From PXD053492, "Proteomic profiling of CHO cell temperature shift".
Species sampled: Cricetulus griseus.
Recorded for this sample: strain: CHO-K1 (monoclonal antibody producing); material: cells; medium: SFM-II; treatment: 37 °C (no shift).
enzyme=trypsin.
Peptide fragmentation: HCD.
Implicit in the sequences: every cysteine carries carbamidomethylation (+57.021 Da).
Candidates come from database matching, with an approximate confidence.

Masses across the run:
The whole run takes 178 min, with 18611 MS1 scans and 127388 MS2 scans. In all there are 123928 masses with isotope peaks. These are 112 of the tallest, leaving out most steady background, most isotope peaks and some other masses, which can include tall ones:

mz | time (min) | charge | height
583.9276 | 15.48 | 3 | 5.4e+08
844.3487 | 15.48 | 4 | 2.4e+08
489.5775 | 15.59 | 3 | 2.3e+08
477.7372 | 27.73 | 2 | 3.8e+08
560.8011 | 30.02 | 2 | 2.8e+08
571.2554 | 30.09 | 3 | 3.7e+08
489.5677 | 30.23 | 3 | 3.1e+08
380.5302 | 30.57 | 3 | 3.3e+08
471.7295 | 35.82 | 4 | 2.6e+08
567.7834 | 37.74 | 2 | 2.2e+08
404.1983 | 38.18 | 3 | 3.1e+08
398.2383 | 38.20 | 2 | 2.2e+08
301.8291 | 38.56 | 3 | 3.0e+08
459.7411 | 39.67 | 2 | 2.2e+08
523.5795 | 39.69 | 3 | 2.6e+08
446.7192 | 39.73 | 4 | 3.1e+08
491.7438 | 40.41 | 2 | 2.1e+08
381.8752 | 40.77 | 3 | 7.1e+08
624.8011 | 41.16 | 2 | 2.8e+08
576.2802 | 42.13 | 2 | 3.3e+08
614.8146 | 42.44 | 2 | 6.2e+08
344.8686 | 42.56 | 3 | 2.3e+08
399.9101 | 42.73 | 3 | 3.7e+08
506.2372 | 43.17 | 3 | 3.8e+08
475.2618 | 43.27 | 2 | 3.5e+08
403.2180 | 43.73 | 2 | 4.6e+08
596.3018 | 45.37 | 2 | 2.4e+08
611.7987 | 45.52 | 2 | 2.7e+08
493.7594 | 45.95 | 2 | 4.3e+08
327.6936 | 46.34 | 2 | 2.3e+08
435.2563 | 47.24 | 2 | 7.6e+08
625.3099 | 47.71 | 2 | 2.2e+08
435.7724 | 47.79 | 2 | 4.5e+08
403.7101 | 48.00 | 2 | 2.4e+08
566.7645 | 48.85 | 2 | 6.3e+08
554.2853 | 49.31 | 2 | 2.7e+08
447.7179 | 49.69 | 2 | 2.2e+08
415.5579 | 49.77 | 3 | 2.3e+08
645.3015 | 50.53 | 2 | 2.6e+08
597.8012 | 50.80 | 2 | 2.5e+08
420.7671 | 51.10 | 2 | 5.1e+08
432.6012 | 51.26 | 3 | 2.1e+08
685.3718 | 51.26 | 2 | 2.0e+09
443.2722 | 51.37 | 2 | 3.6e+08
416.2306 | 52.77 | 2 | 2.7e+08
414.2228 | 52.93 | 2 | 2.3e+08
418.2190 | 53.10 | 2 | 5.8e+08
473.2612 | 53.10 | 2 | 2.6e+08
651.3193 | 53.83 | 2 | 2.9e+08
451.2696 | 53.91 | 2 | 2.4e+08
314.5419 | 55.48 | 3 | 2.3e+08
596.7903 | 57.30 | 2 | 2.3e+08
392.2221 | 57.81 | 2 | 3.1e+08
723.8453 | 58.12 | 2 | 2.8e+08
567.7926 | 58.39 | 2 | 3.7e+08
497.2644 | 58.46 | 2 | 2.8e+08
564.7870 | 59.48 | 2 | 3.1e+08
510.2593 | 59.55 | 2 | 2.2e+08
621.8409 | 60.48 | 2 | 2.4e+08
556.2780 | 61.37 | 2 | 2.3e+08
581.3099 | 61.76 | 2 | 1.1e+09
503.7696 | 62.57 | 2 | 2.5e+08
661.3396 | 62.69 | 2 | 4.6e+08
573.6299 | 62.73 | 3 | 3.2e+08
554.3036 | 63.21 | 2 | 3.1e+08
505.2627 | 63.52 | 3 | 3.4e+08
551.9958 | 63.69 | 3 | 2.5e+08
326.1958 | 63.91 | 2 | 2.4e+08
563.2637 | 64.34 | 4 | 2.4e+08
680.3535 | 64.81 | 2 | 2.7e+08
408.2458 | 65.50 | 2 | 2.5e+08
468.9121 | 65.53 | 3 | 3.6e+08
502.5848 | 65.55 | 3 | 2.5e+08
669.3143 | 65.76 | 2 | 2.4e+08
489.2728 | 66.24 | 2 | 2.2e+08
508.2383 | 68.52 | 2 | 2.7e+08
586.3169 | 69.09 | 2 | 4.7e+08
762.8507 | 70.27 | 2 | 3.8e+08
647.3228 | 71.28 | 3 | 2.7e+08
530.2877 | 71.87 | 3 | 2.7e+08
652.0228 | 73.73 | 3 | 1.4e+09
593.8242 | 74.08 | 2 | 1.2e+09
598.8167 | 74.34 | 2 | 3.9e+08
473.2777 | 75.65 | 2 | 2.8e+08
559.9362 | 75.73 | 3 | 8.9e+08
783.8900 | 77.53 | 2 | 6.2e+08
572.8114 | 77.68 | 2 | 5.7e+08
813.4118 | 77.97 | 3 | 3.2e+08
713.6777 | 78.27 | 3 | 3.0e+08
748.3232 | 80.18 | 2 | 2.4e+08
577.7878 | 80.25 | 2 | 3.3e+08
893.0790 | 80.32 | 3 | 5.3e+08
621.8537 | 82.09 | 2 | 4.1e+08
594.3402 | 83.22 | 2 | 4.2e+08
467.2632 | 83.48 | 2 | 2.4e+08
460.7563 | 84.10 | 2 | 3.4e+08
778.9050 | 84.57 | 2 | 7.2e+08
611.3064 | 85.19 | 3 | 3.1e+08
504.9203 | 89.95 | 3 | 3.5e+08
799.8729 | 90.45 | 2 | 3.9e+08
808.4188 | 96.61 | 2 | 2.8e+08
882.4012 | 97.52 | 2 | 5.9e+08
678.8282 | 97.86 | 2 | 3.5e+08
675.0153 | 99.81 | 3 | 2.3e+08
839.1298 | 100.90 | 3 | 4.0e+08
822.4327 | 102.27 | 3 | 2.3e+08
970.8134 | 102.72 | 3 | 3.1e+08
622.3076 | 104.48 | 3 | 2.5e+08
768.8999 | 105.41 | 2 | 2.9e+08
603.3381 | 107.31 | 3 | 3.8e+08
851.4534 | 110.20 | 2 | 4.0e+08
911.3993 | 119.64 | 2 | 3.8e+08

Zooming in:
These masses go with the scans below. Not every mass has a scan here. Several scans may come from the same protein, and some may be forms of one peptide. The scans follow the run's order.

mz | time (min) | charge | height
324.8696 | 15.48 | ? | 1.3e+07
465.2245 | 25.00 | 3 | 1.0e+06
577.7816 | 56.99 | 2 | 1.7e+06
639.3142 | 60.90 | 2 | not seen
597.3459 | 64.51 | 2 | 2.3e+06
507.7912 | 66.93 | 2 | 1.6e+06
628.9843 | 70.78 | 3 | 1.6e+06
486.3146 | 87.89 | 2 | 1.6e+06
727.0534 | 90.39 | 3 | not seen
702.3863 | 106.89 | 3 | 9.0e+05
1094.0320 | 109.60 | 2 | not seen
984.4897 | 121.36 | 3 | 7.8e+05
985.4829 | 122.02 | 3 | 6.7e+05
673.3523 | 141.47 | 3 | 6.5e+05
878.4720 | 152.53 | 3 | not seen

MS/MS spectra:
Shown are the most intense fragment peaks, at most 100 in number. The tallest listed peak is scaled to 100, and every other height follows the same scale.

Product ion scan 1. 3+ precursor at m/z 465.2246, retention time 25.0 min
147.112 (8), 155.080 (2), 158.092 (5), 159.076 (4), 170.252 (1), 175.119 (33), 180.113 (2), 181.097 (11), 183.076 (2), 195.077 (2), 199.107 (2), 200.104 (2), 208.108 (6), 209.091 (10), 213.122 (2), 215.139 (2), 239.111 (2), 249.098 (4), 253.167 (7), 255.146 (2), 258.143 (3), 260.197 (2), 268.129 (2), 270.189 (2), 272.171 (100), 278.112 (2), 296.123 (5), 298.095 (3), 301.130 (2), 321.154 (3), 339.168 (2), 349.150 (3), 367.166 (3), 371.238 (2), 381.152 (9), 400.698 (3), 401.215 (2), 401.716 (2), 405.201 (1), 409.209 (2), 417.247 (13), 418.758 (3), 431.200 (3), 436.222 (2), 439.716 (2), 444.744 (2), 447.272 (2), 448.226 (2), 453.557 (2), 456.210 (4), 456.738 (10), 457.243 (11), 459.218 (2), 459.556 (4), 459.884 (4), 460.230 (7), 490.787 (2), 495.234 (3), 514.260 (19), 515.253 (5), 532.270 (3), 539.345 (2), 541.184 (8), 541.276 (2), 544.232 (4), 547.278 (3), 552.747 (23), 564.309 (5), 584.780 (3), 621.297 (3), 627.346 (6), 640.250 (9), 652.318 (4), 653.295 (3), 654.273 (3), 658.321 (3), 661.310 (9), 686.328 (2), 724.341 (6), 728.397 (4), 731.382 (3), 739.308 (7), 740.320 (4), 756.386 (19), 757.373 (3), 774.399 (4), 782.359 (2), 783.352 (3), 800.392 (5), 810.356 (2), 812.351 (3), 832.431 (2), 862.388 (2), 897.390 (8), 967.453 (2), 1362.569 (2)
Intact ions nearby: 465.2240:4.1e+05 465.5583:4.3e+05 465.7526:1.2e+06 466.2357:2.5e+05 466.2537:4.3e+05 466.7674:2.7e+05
Candidate: QPSAVVCHQDPR (99%)
Peaks accounted for: 272.17: y2; 175.12: y1; 552.75: b10-H2O(2+); 209.09: b2-NH3; 381.15: int HQD; 541.18: int CHQD; 724.34: b7-H2O; 208.11: b2-H2O; 158.09: y1-NH3; 296.12: b3-NH3; 564.31: b6-H2O; 515.25: y4; 652.32: y5; 456.21: y7(2+); 459.56: parent-NH3(3+); 159.08: int SA; 812.35: y6; 584.78: y10(2+); 258.14: int SAV; 431.20: b8-H2O(2+); 495.23: b9-H2O(2+); 367.17: b4-NH3; 298.10: int CH; 255.15: y2-NH3; 459.22: parent-H2O(3+); 862.39: b8-NH3

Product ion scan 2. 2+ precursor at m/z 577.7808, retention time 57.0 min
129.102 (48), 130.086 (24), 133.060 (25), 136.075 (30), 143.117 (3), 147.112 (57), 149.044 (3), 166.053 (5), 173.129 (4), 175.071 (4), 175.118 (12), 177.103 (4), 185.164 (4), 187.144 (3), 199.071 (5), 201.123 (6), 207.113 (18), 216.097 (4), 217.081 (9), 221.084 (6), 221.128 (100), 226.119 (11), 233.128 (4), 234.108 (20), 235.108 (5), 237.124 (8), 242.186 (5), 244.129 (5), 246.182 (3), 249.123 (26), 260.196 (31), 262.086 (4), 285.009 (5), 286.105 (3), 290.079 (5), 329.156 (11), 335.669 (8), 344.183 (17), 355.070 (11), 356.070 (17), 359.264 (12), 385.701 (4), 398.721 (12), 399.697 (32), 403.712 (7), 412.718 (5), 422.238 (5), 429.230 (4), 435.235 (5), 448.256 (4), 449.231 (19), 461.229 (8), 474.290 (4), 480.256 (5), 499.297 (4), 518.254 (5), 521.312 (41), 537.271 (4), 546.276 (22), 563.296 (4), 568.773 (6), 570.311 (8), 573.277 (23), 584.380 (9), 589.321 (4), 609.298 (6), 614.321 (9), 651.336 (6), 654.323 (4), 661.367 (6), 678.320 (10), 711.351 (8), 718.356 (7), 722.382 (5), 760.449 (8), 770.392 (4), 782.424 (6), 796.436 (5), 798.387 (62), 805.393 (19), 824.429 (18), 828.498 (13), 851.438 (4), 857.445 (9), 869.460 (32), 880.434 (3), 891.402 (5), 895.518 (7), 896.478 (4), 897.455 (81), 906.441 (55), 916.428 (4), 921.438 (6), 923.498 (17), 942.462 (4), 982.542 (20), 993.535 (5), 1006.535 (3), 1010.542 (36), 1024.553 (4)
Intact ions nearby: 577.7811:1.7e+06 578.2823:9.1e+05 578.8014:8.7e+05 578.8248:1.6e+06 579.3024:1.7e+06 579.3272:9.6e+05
Candidate: TFTSEDDLVK (99%)
Peaks accounted for: 221.13: a2; 147.11: y1; 906.44: y8; 129.10: y1-H2O; 249.12: b2; 130.09: y1-NH3; 805.39: y7; 359.26: y3; 718.36: y6; 568.77: parent-H2O(2+); 518.25: y9-H2O(2+); 474.29: y4; 589.32: y5; 246.18: y2

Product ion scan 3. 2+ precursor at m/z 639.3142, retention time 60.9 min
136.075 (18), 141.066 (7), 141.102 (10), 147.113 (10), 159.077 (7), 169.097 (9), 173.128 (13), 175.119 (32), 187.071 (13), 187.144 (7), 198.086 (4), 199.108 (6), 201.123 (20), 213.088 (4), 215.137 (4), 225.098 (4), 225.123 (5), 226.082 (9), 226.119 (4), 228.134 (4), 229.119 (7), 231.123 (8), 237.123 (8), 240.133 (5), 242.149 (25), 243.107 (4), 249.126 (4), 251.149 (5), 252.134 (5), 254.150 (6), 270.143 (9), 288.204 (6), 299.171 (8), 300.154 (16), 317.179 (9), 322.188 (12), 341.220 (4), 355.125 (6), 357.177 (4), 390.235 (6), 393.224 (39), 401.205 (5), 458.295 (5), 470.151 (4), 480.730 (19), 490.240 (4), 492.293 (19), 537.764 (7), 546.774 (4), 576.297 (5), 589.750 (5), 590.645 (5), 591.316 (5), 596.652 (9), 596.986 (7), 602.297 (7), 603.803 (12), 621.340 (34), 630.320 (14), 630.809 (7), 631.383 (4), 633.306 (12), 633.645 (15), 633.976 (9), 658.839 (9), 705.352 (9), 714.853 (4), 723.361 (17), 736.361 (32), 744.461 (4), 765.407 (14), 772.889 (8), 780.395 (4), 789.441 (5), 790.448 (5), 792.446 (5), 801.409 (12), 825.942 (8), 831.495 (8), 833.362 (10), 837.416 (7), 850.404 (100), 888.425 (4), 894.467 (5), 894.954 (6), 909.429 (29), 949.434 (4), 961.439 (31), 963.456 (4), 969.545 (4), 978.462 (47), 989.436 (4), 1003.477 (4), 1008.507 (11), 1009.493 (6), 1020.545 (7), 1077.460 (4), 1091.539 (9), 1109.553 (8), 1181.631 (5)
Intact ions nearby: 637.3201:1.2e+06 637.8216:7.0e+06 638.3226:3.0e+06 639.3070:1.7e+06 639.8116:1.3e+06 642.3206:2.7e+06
Candidate: APTVGFEADVGSK (90%)
Peaks accounted for: 909.43: y9; 242.15: a3; 630.32: parent-H2O(2+); 603.80: y12(2+); 1008.51: y10; 147.11: y1; 141.10: a2; 1091.54: y11-H2O; 270.14: b3; 169.10: b2; 705.35: y7; 1109.55: y11; 630.81: parent-NH3(2+); 390.24: y4; 576.30: y6; 252.13: b3-H2O; 888.43: b9; 546.77: y11-NH3(2+)

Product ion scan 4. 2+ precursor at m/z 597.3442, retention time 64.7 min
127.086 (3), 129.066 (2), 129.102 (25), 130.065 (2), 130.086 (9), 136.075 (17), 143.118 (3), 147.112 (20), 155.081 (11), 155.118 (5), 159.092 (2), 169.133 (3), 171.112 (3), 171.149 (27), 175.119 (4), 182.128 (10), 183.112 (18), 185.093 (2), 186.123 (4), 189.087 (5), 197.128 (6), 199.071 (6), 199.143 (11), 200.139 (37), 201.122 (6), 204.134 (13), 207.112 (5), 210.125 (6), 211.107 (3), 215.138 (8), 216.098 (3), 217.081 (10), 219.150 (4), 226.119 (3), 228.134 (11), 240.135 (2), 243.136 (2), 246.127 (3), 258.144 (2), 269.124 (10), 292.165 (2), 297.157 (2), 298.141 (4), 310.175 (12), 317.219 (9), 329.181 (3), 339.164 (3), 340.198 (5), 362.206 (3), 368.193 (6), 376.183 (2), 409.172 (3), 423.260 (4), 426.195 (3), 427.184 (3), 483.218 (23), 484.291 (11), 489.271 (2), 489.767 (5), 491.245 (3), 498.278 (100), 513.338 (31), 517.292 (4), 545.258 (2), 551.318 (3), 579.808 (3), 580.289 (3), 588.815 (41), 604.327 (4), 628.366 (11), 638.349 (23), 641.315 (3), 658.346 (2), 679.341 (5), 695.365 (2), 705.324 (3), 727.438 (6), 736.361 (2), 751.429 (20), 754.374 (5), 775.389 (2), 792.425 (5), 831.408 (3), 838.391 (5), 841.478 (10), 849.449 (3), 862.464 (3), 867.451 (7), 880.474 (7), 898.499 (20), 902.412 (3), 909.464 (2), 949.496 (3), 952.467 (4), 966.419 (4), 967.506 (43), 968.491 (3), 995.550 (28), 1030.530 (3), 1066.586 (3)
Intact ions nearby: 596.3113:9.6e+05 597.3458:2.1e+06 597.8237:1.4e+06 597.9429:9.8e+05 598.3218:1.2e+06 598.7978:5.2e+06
Candidate: VVPGNVDPVLGK (99%)
Peaks accounted for: 498.28: y10(2+); 513.34: y5; 995.55: y10; 171.15: a2; 129.10: y1-H2O; 483.22: int PGNVD; 898.50: y9; 147.11: y1; 204.13: y2; 628.37: y6; 199.14: b2; 269.12: int PGN; 841.48: y8; 130.09: y1-NH3; 317.22: y3; 727.44: y7; 368.19: int VPGN; 489.77: y10-NH3(2+); 186.12: y2-H2O; 426.20: int NVDP; 489.27: y10-H2O(2+)
Probable second peptide in the scan: QVSELSQLYK [z=2] - 228.13: b2; 310.18: y2; 423.26: y3; 551.32: y4; 638.35: y5; 751.43: y6; 880.47: y7; 967.51: y8

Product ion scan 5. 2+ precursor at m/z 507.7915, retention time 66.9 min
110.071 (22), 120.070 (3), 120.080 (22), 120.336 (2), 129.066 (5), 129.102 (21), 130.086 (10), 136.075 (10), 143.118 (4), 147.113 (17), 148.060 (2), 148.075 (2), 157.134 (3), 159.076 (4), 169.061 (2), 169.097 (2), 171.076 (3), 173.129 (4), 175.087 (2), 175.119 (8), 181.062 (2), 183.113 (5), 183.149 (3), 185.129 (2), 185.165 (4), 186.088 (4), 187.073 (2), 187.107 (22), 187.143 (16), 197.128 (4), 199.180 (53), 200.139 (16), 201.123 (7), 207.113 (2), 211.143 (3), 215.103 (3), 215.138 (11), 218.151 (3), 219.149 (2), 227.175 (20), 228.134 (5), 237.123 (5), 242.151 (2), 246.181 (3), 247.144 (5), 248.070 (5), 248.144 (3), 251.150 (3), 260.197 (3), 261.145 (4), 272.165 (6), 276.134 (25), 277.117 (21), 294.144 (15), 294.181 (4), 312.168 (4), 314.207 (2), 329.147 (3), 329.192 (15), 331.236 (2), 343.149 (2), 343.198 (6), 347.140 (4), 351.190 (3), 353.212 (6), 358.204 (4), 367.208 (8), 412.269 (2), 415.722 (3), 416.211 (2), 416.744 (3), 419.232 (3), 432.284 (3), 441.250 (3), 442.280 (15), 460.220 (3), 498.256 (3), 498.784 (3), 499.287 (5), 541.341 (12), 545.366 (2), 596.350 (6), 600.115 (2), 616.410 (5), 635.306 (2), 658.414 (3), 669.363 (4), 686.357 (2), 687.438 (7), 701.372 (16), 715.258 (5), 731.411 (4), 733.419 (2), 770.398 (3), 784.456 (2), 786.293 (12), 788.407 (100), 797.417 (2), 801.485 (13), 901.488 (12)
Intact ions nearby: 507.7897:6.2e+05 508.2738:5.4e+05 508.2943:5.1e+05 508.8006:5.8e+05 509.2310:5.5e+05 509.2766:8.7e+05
Candidate: LLSCVLGPR (99%)
Peaks accounted for: 788.41: y7; 199.18: a2; 227.18: b2; 701.37: y6; 329.19: y3; 442.28: y4; 901.49: y8; 541.34: y5; 175.12: y1; 312.17: y3-NH3; 347.14: int SCV; 351.19: y6(2+); 460.22: int LSCV; 770.40: y7-H2O; 498.78: parent-H2O(2+); 314.21: b3

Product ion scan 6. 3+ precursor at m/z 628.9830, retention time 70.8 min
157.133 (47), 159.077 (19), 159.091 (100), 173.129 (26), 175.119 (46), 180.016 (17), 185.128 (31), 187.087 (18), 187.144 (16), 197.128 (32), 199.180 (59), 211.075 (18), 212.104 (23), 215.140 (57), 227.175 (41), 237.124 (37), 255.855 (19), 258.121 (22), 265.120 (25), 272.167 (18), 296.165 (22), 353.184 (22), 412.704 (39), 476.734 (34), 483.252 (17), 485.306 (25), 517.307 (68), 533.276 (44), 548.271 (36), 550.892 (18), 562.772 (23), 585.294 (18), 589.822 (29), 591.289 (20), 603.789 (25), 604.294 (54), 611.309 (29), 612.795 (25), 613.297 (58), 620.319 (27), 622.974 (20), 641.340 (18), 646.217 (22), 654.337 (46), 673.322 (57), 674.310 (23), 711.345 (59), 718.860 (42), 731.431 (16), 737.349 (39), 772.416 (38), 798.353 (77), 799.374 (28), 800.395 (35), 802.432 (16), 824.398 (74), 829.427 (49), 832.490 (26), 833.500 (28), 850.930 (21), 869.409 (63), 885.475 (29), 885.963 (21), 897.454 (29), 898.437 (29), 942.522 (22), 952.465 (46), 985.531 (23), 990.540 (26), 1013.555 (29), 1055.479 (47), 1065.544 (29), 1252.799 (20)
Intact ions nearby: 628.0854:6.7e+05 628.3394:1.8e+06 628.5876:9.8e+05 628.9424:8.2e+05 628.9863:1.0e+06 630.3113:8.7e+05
Candidate: LATYEEILGAPHASEQR (99%)
Peaks accounted for: 824.40: y7; 157.13: a2; 654.34: y12(2+); 952.47: y9; 175.12: y1; 533.28: y10(2+); 718.86: y13(2+); 412.70: y7(2+); 800.40: y14(2+); 476.73: y9(2+); 185.13: b2; 1065.54: y10; 589.82: y11(2+); 850.93: y15(2+); 591.29: y16(3+); 622.97: parent-H2O(3+)

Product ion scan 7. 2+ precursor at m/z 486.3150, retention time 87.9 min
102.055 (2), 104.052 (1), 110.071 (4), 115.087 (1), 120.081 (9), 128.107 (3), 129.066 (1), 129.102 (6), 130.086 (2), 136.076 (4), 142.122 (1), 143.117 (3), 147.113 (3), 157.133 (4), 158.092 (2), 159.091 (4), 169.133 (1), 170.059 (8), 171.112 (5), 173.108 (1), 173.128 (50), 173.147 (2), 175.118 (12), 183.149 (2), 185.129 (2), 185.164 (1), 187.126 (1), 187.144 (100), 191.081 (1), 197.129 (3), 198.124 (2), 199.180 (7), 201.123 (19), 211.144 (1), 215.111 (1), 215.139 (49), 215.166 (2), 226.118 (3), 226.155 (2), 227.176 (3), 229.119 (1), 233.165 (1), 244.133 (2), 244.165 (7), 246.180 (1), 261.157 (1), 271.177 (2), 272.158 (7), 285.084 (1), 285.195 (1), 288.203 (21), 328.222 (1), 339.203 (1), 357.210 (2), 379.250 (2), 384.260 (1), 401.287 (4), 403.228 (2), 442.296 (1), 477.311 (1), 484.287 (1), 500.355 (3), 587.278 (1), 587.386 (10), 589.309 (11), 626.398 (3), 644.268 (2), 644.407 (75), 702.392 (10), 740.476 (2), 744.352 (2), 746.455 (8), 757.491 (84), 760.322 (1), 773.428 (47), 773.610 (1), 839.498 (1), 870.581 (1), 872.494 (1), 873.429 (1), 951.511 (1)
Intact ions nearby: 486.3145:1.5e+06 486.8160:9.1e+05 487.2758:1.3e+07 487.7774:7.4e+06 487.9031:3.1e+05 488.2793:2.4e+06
Candidate: TLIGSVLLR (99%)
Peaks accounted for: 187.14: a2; 757.49: y7; 644.41: y6; 215.14: b2; 288.20: y2; 175.12: y1; 587.39: y5; 199.18: int LI-CO; 171.11: int IG; 401.29: y3; 143.12: int IG-CO; 500.36: y4; 197.13: b2-H2O; 227.18: int LI; 626.40: y6-H2O; 379.25: y7(2+); 357.21: int IGSV; 271.18: y2-NH3; 158.09: y1-NH3; 477.31: parent-H2O(2+); 384.26: y3-NH3; 870.58: y8; 328.22: b3; 285.20: y5-H2O(2+)

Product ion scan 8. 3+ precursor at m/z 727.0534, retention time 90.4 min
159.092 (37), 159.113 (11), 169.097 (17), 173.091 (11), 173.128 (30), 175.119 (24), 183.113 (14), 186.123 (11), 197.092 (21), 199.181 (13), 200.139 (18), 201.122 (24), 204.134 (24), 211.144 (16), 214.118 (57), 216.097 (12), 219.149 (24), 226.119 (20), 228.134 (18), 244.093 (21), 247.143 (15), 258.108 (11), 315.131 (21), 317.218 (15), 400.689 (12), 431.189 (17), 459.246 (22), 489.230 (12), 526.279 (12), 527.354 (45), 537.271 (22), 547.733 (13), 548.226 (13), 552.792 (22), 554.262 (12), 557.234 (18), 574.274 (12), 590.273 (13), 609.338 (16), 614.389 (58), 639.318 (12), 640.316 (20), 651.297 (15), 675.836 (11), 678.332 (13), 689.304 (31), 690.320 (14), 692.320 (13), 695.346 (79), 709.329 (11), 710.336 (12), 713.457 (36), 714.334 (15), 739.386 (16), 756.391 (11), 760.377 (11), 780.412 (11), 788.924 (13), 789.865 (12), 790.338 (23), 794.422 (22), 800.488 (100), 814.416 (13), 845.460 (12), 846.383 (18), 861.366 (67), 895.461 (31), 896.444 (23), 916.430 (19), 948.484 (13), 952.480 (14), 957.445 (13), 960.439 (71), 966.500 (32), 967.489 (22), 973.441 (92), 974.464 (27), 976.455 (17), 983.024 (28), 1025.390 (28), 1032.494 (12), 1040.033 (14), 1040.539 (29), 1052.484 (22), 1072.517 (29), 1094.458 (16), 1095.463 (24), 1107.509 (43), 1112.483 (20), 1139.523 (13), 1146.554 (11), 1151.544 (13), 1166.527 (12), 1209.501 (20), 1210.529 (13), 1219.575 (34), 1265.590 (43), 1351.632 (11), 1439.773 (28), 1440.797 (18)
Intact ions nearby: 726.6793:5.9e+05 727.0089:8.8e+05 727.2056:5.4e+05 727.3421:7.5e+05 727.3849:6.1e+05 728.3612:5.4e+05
Candidate: VNFQIHPEGENISVSPLIGK at M+1 (99%)
Peaks accounted for: 800.49: y8; 614.39: y6; 214.12: b2; 527.35: y5; 1265.59: b11; 713.46: y7; 983.02: y18(2+); 1439.77: y14; 204.13: y2; 197.09: b2-NH3; 739.39: b6; 317.22: y3; 788.92: y15(2+); 1151.54: b10; 845.46: y16(2+); 526.28: int FQIH; 186.12: a2; 780.41: y15-NH3(2+); 159.11: y3(2+)

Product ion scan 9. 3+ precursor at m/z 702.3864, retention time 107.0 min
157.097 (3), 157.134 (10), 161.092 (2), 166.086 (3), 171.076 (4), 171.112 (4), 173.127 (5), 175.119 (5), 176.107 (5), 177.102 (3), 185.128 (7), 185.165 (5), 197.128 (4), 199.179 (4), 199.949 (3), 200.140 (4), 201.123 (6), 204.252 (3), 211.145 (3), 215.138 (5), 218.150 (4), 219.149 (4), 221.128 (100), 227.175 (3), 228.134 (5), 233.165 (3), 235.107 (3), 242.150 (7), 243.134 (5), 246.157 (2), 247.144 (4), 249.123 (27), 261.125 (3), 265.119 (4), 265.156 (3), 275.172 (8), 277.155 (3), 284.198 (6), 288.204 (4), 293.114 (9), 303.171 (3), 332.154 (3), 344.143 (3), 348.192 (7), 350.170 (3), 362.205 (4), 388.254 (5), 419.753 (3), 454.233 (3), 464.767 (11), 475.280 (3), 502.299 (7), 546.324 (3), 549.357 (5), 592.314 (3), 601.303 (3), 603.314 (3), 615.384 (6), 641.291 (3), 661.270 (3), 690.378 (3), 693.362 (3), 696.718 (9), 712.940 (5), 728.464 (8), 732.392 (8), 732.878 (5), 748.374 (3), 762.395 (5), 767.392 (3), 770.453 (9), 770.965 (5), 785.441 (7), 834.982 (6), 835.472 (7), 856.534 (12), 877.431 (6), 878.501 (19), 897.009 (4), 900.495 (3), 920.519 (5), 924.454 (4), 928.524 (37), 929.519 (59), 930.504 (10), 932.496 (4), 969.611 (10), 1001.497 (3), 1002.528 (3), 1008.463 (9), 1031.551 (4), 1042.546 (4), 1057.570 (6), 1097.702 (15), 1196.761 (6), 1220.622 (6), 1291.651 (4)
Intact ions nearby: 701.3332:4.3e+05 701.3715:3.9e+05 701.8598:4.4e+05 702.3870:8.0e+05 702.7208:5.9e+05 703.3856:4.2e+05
Relative to scan 2, the neutral mass is about 950.59 Da heavier. Shared peaks include that scan's b2. Shifted by that mass: scan 2's y1 to 1097.70 (y10 here), y2 to 1196.76 (y11 here).
Candidate: TFTSEDDLVKLQILNLGAK (99%)
Peaks accounted for: 221.13: a2; 249.12: b2; 878.50: y16(2+); 1097.70: y10; 856.53: y8; 969.61: y9; 1008.46: b9; 696.72: parent-NH3(3+); 770.45: y14(2+); 728.46: y7; 275.17: y3; 242.15: int LQ; 502.30: y5; 201.12: y2-NH3; 1196.76: y11; 615.38: y6; 834.98: y15(2+); 920.52: y17-NH3(2+); 228.13: int LN; 549.36: y10(2+); 712.94: y13(2+); 388.25: y4; 171.11: int LG; 218.15: y2; 200.14: y2-H2O; 199.18: int IL-CO; 332.15: b3-H2O; 344.14: int DDL; 350.17: b3; 227.18: int IL

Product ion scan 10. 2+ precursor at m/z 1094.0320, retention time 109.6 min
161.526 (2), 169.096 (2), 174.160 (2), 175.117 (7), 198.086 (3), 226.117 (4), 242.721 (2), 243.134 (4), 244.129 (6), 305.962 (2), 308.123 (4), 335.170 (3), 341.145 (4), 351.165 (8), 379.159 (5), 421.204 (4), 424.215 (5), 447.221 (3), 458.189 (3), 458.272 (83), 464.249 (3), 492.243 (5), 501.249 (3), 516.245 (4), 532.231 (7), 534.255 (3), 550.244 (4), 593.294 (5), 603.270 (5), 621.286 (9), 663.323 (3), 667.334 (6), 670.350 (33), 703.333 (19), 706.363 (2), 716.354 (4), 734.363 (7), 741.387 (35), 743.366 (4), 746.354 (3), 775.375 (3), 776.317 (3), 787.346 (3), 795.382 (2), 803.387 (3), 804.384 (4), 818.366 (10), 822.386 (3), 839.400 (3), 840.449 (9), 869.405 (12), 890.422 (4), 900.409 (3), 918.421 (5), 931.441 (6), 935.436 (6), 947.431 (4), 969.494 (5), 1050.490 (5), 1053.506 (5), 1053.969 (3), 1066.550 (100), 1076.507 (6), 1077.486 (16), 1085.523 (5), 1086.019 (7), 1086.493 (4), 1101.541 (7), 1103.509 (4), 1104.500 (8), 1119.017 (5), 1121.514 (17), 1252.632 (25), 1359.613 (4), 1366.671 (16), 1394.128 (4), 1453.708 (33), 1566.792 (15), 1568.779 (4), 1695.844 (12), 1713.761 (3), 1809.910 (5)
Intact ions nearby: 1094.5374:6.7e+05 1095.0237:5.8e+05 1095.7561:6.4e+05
Candidate: ASGYLELSNWPEVAPDPSVR (99%)
Peaks accounted for: 1066.55: y10; 458.27: y4; 741.39: y7; 670.35: y6; 1453.71: y13; 1252.63: y11; 1121.51: b10; 1366.67: y12; 1566.79: y14; 1695.84: y15; 621.29: b6; 840.45: y8; 351.17: a4; 1104.50: b10-NH3; 1086.02: parent-NH3(2+) 13C; 734.36: b7; 175.12: y1; 935.44: b9; 379.16: b4; 603.27: b6-H2O; 492.24: b5; 969.49: y9; 593.29: a6; 918.42: b9-NH3; 1085.52: parent-NH3(2+); 243.13: int LE; 308.12: int SGY; 716.35: b7-H2O; 1103.51: b10-H2O; 421.20: int SGYL; 803.39: b8-H2O; 839.40: y15-H2O(2+); 464.25: a5; 198.09: b3-H2O; 775.38: y14-NH3(2+); 169.10: int AP

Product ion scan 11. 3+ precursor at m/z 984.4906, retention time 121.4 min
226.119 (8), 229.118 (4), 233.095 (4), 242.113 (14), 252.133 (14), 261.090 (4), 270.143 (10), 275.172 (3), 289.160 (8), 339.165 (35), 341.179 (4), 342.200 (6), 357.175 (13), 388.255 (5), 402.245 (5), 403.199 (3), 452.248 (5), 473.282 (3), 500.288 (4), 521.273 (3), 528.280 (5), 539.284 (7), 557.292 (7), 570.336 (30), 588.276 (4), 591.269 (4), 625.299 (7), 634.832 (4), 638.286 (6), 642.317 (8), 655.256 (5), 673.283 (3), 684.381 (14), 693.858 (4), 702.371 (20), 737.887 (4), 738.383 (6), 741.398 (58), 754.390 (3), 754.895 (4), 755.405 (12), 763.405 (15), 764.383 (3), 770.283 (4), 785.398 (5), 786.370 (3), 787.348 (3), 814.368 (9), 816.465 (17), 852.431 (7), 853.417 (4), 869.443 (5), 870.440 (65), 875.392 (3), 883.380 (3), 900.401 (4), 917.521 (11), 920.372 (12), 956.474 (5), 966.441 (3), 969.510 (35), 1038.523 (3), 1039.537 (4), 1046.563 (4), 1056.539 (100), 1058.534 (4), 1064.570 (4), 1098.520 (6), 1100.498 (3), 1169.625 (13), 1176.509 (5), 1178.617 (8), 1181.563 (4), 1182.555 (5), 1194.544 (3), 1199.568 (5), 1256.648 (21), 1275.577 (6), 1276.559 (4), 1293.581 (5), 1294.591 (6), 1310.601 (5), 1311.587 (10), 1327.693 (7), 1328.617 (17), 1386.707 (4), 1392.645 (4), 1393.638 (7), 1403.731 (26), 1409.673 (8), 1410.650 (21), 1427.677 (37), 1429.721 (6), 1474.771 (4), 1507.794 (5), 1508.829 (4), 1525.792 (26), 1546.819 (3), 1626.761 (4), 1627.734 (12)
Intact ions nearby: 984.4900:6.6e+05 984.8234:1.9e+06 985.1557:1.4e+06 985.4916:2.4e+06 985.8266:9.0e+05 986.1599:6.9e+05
Candidate: GMLTGMNETSATVIAAPQNFTPSMILQK (90%)
Peaks accounted for: 1403.73: y12; 702.37: y12(2+); 816.47: y7; 917.52: y8; 1178.62: y10; 1275.58: b13-H2O; 738.38: y13(2+) 13C; 1294.59: b13 13C; 388.26: y3; 1293.58: b13; 1176.51: b12-H2O; 1474.77: y13; 1046.56: y9-H2O; 693.86: y12-NH3(2+); 1276.56: b13-NH3; 1386.71: y12-NH3; 737.89: y13(2+); 591.27: b6; 1064.57: y9; 403.20: b4; 275.17: y2

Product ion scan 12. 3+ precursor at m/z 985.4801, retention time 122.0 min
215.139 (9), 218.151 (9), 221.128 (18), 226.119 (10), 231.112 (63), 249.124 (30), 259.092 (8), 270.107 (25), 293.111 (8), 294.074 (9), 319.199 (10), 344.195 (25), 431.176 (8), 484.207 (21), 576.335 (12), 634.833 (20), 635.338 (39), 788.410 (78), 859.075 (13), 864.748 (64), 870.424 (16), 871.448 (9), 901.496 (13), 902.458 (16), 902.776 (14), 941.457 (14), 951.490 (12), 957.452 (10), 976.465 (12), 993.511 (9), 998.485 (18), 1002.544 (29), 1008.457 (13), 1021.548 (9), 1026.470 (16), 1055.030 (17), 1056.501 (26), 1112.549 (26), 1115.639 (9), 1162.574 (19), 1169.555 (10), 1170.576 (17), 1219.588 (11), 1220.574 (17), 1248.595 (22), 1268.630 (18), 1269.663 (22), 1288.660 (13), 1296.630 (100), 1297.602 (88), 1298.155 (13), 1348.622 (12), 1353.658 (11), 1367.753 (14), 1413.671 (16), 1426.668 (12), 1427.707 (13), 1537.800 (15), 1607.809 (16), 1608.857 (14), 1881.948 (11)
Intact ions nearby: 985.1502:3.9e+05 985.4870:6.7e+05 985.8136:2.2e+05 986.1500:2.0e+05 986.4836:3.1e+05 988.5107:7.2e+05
Candidate: FTLPGDVDIDCIAYEELTLPDKETAK at M+1 (99%)
Peaks accounted for: 1296.63: y23(2+); 788.41: y7; 864.75: y23(3+); 231.11: b2-H2O; 249.12: b2; 1002.54: y9; 1112.55: y19(2+); 270.11: int PGD; 344.20: b3-H2O; 484.21: int PGDVD; 221.13: a2; 998.49: y17(2+); 1055.03: y18(2+); 1607.81: y14; 901.50: y8; 576.34: y5; 1219.59: y21(2+); 319.20: y3; 1115.64: y10; 218.15: y2

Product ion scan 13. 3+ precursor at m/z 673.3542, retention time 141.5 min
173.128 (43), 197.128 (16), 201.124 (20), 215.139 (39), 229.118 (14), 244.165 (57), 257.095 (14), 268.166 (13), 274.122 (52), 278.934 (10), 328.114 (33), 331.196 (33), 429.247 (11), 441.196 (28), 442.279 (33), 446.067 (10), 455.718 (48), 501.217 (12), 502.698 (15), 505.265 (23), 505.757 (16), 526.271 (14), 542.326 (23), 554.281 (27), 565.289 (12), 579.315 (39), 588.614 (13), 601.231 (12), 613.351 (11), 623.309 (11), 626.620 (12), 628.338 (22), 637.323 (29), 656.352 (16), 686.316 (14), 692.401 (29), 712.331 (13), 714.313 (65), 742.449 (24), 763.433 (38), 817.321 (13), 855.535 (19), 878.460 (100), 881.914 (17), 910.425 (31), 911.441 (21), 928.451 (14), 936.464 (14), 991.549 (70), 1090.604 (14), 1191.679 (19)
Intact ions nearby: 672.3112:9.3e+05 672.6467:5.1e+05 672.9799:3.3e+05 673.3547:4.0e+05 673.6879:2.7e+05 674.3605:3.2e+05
Candidate: LCPDDLITVLDAITFSPK (99%)
Peaks accounted for: 878.46: y8; 991.55: y9; 714.31: b6; 244.17: y2; 274.12: b2; 173.13: int TV-CO; 579.32: y5; 215.14: int IT; 763.43: y7; 328.11: int PDD; 331.20: y3; 910.43: b8-H2O; 692.40: y6; 441.20: int PDDL; 554.28: int PDDLI; 201.12: int TV; 1191.68: y11; 197.13: int IT-H2O; 229.12: int DL; 1090.60: y10; 686.32: a6; 928.45: b8; 601.23: b5

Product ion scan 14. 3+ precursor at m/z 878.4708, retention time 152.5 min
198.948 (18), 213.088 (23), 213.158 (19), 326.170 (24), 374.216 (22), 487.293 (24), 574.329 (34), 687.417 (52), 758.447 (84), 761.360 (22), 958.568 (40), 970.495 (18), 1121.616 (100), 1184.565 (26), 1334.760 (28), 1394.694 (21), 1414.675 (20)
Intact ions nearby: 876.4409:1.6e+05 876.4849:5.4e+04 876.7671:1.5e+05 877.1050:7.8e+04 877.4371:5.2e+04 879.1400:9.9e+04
Candidate: ETILGLAETLEENVYSIALSLAQR (90%)
Peaks accounted for: 1121.62: y10; 758.45: y7; 687.42: y6; 958.57: y9; 574.33: y5; 1334.76: y12; 326.17: b3-H2O; 487.29: y4; 213.09: b2-H2O; 374.22: y3

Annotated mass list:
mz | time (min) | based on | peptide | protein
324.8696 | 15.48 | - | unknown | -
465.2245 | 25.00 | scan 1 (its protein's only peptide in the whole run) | QPSAVVCHQDPR | Rhbdf2 (rests on one peptide)
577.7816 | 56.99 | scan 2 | TFTSEDDLVK | Ap3b1
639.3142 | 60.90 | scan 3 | APTVGFEADVGSK | CMP-N-acetylneuraminate-beta-galactosamide-alpha-2,3-sialyltransferase 1 (A0A9J7GNI7)
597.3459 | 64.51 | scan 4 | VVPGNVDPVLGK | CMP-N-acetylneuraminate-beta-galactosamide-alpha-2,3-sialyltransferase 1 (A0A9J7GNI7)
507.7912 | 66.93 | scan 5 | LLSCVLGPR | Phosphatidylserine lipase ABHD16A (A0A8C2M5Z4)
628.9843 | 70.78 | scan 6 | LATYEEILGAPHASEQR | Nbas
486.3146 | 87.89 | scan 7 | TLIGSVLLR | Ap3b1
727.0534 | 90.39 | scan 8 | VNFQIHPEGENISVSPLIGK at M+1 | Nbas
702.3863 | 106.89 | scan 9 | TFTSEDDLVKLQILNLGAK | Ap3b1
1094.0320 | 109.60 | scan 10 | ASGYLELSNWPEVAPDPSVR | Ap3b1
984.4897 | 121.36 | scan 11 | GMLTGMNETSATVIAAPQNFTPSMILQK | Ap3b1
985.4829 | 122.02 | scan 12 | FTLPGDVDIDCIAYEELTLPDKETAK at M+1 | Nbas
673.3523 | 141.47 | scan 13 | LCPDDLITVLDAITFSPK | Nbas
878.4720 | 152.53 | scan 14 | ETILGLAETLEENVYSIALSLAQR | Nbas

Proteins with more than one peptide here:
- Scans 2, 7, 9, 10 and 11: 5 peptides of AP-3 complex subunit beta (Ap3b1, G3H316). These scans cover residues 523-541, 629-648, 995-1022 and 1074-1082 of its 1091 residues.
- Scans 3 and 4: 2 peptides of CMP-N-acetylneuraminate-beta-galactosamide-alpha-2,3-sialyltransferase 1 (LOC113830645, A0A9J7GNI7). These scans cover residues 123-134 and 172-184 of its 340 residues.
- Scans 6, 8, 12, 13 and 14: 5 peptides of Neuroblastoma-amplified sequence isoform X1 (Nbas, A0A9J7G9A5). These scans cover residues 626-651, 694-710, 1368-1387, 1656-1679 and 1874-1891 of its 2360 residues.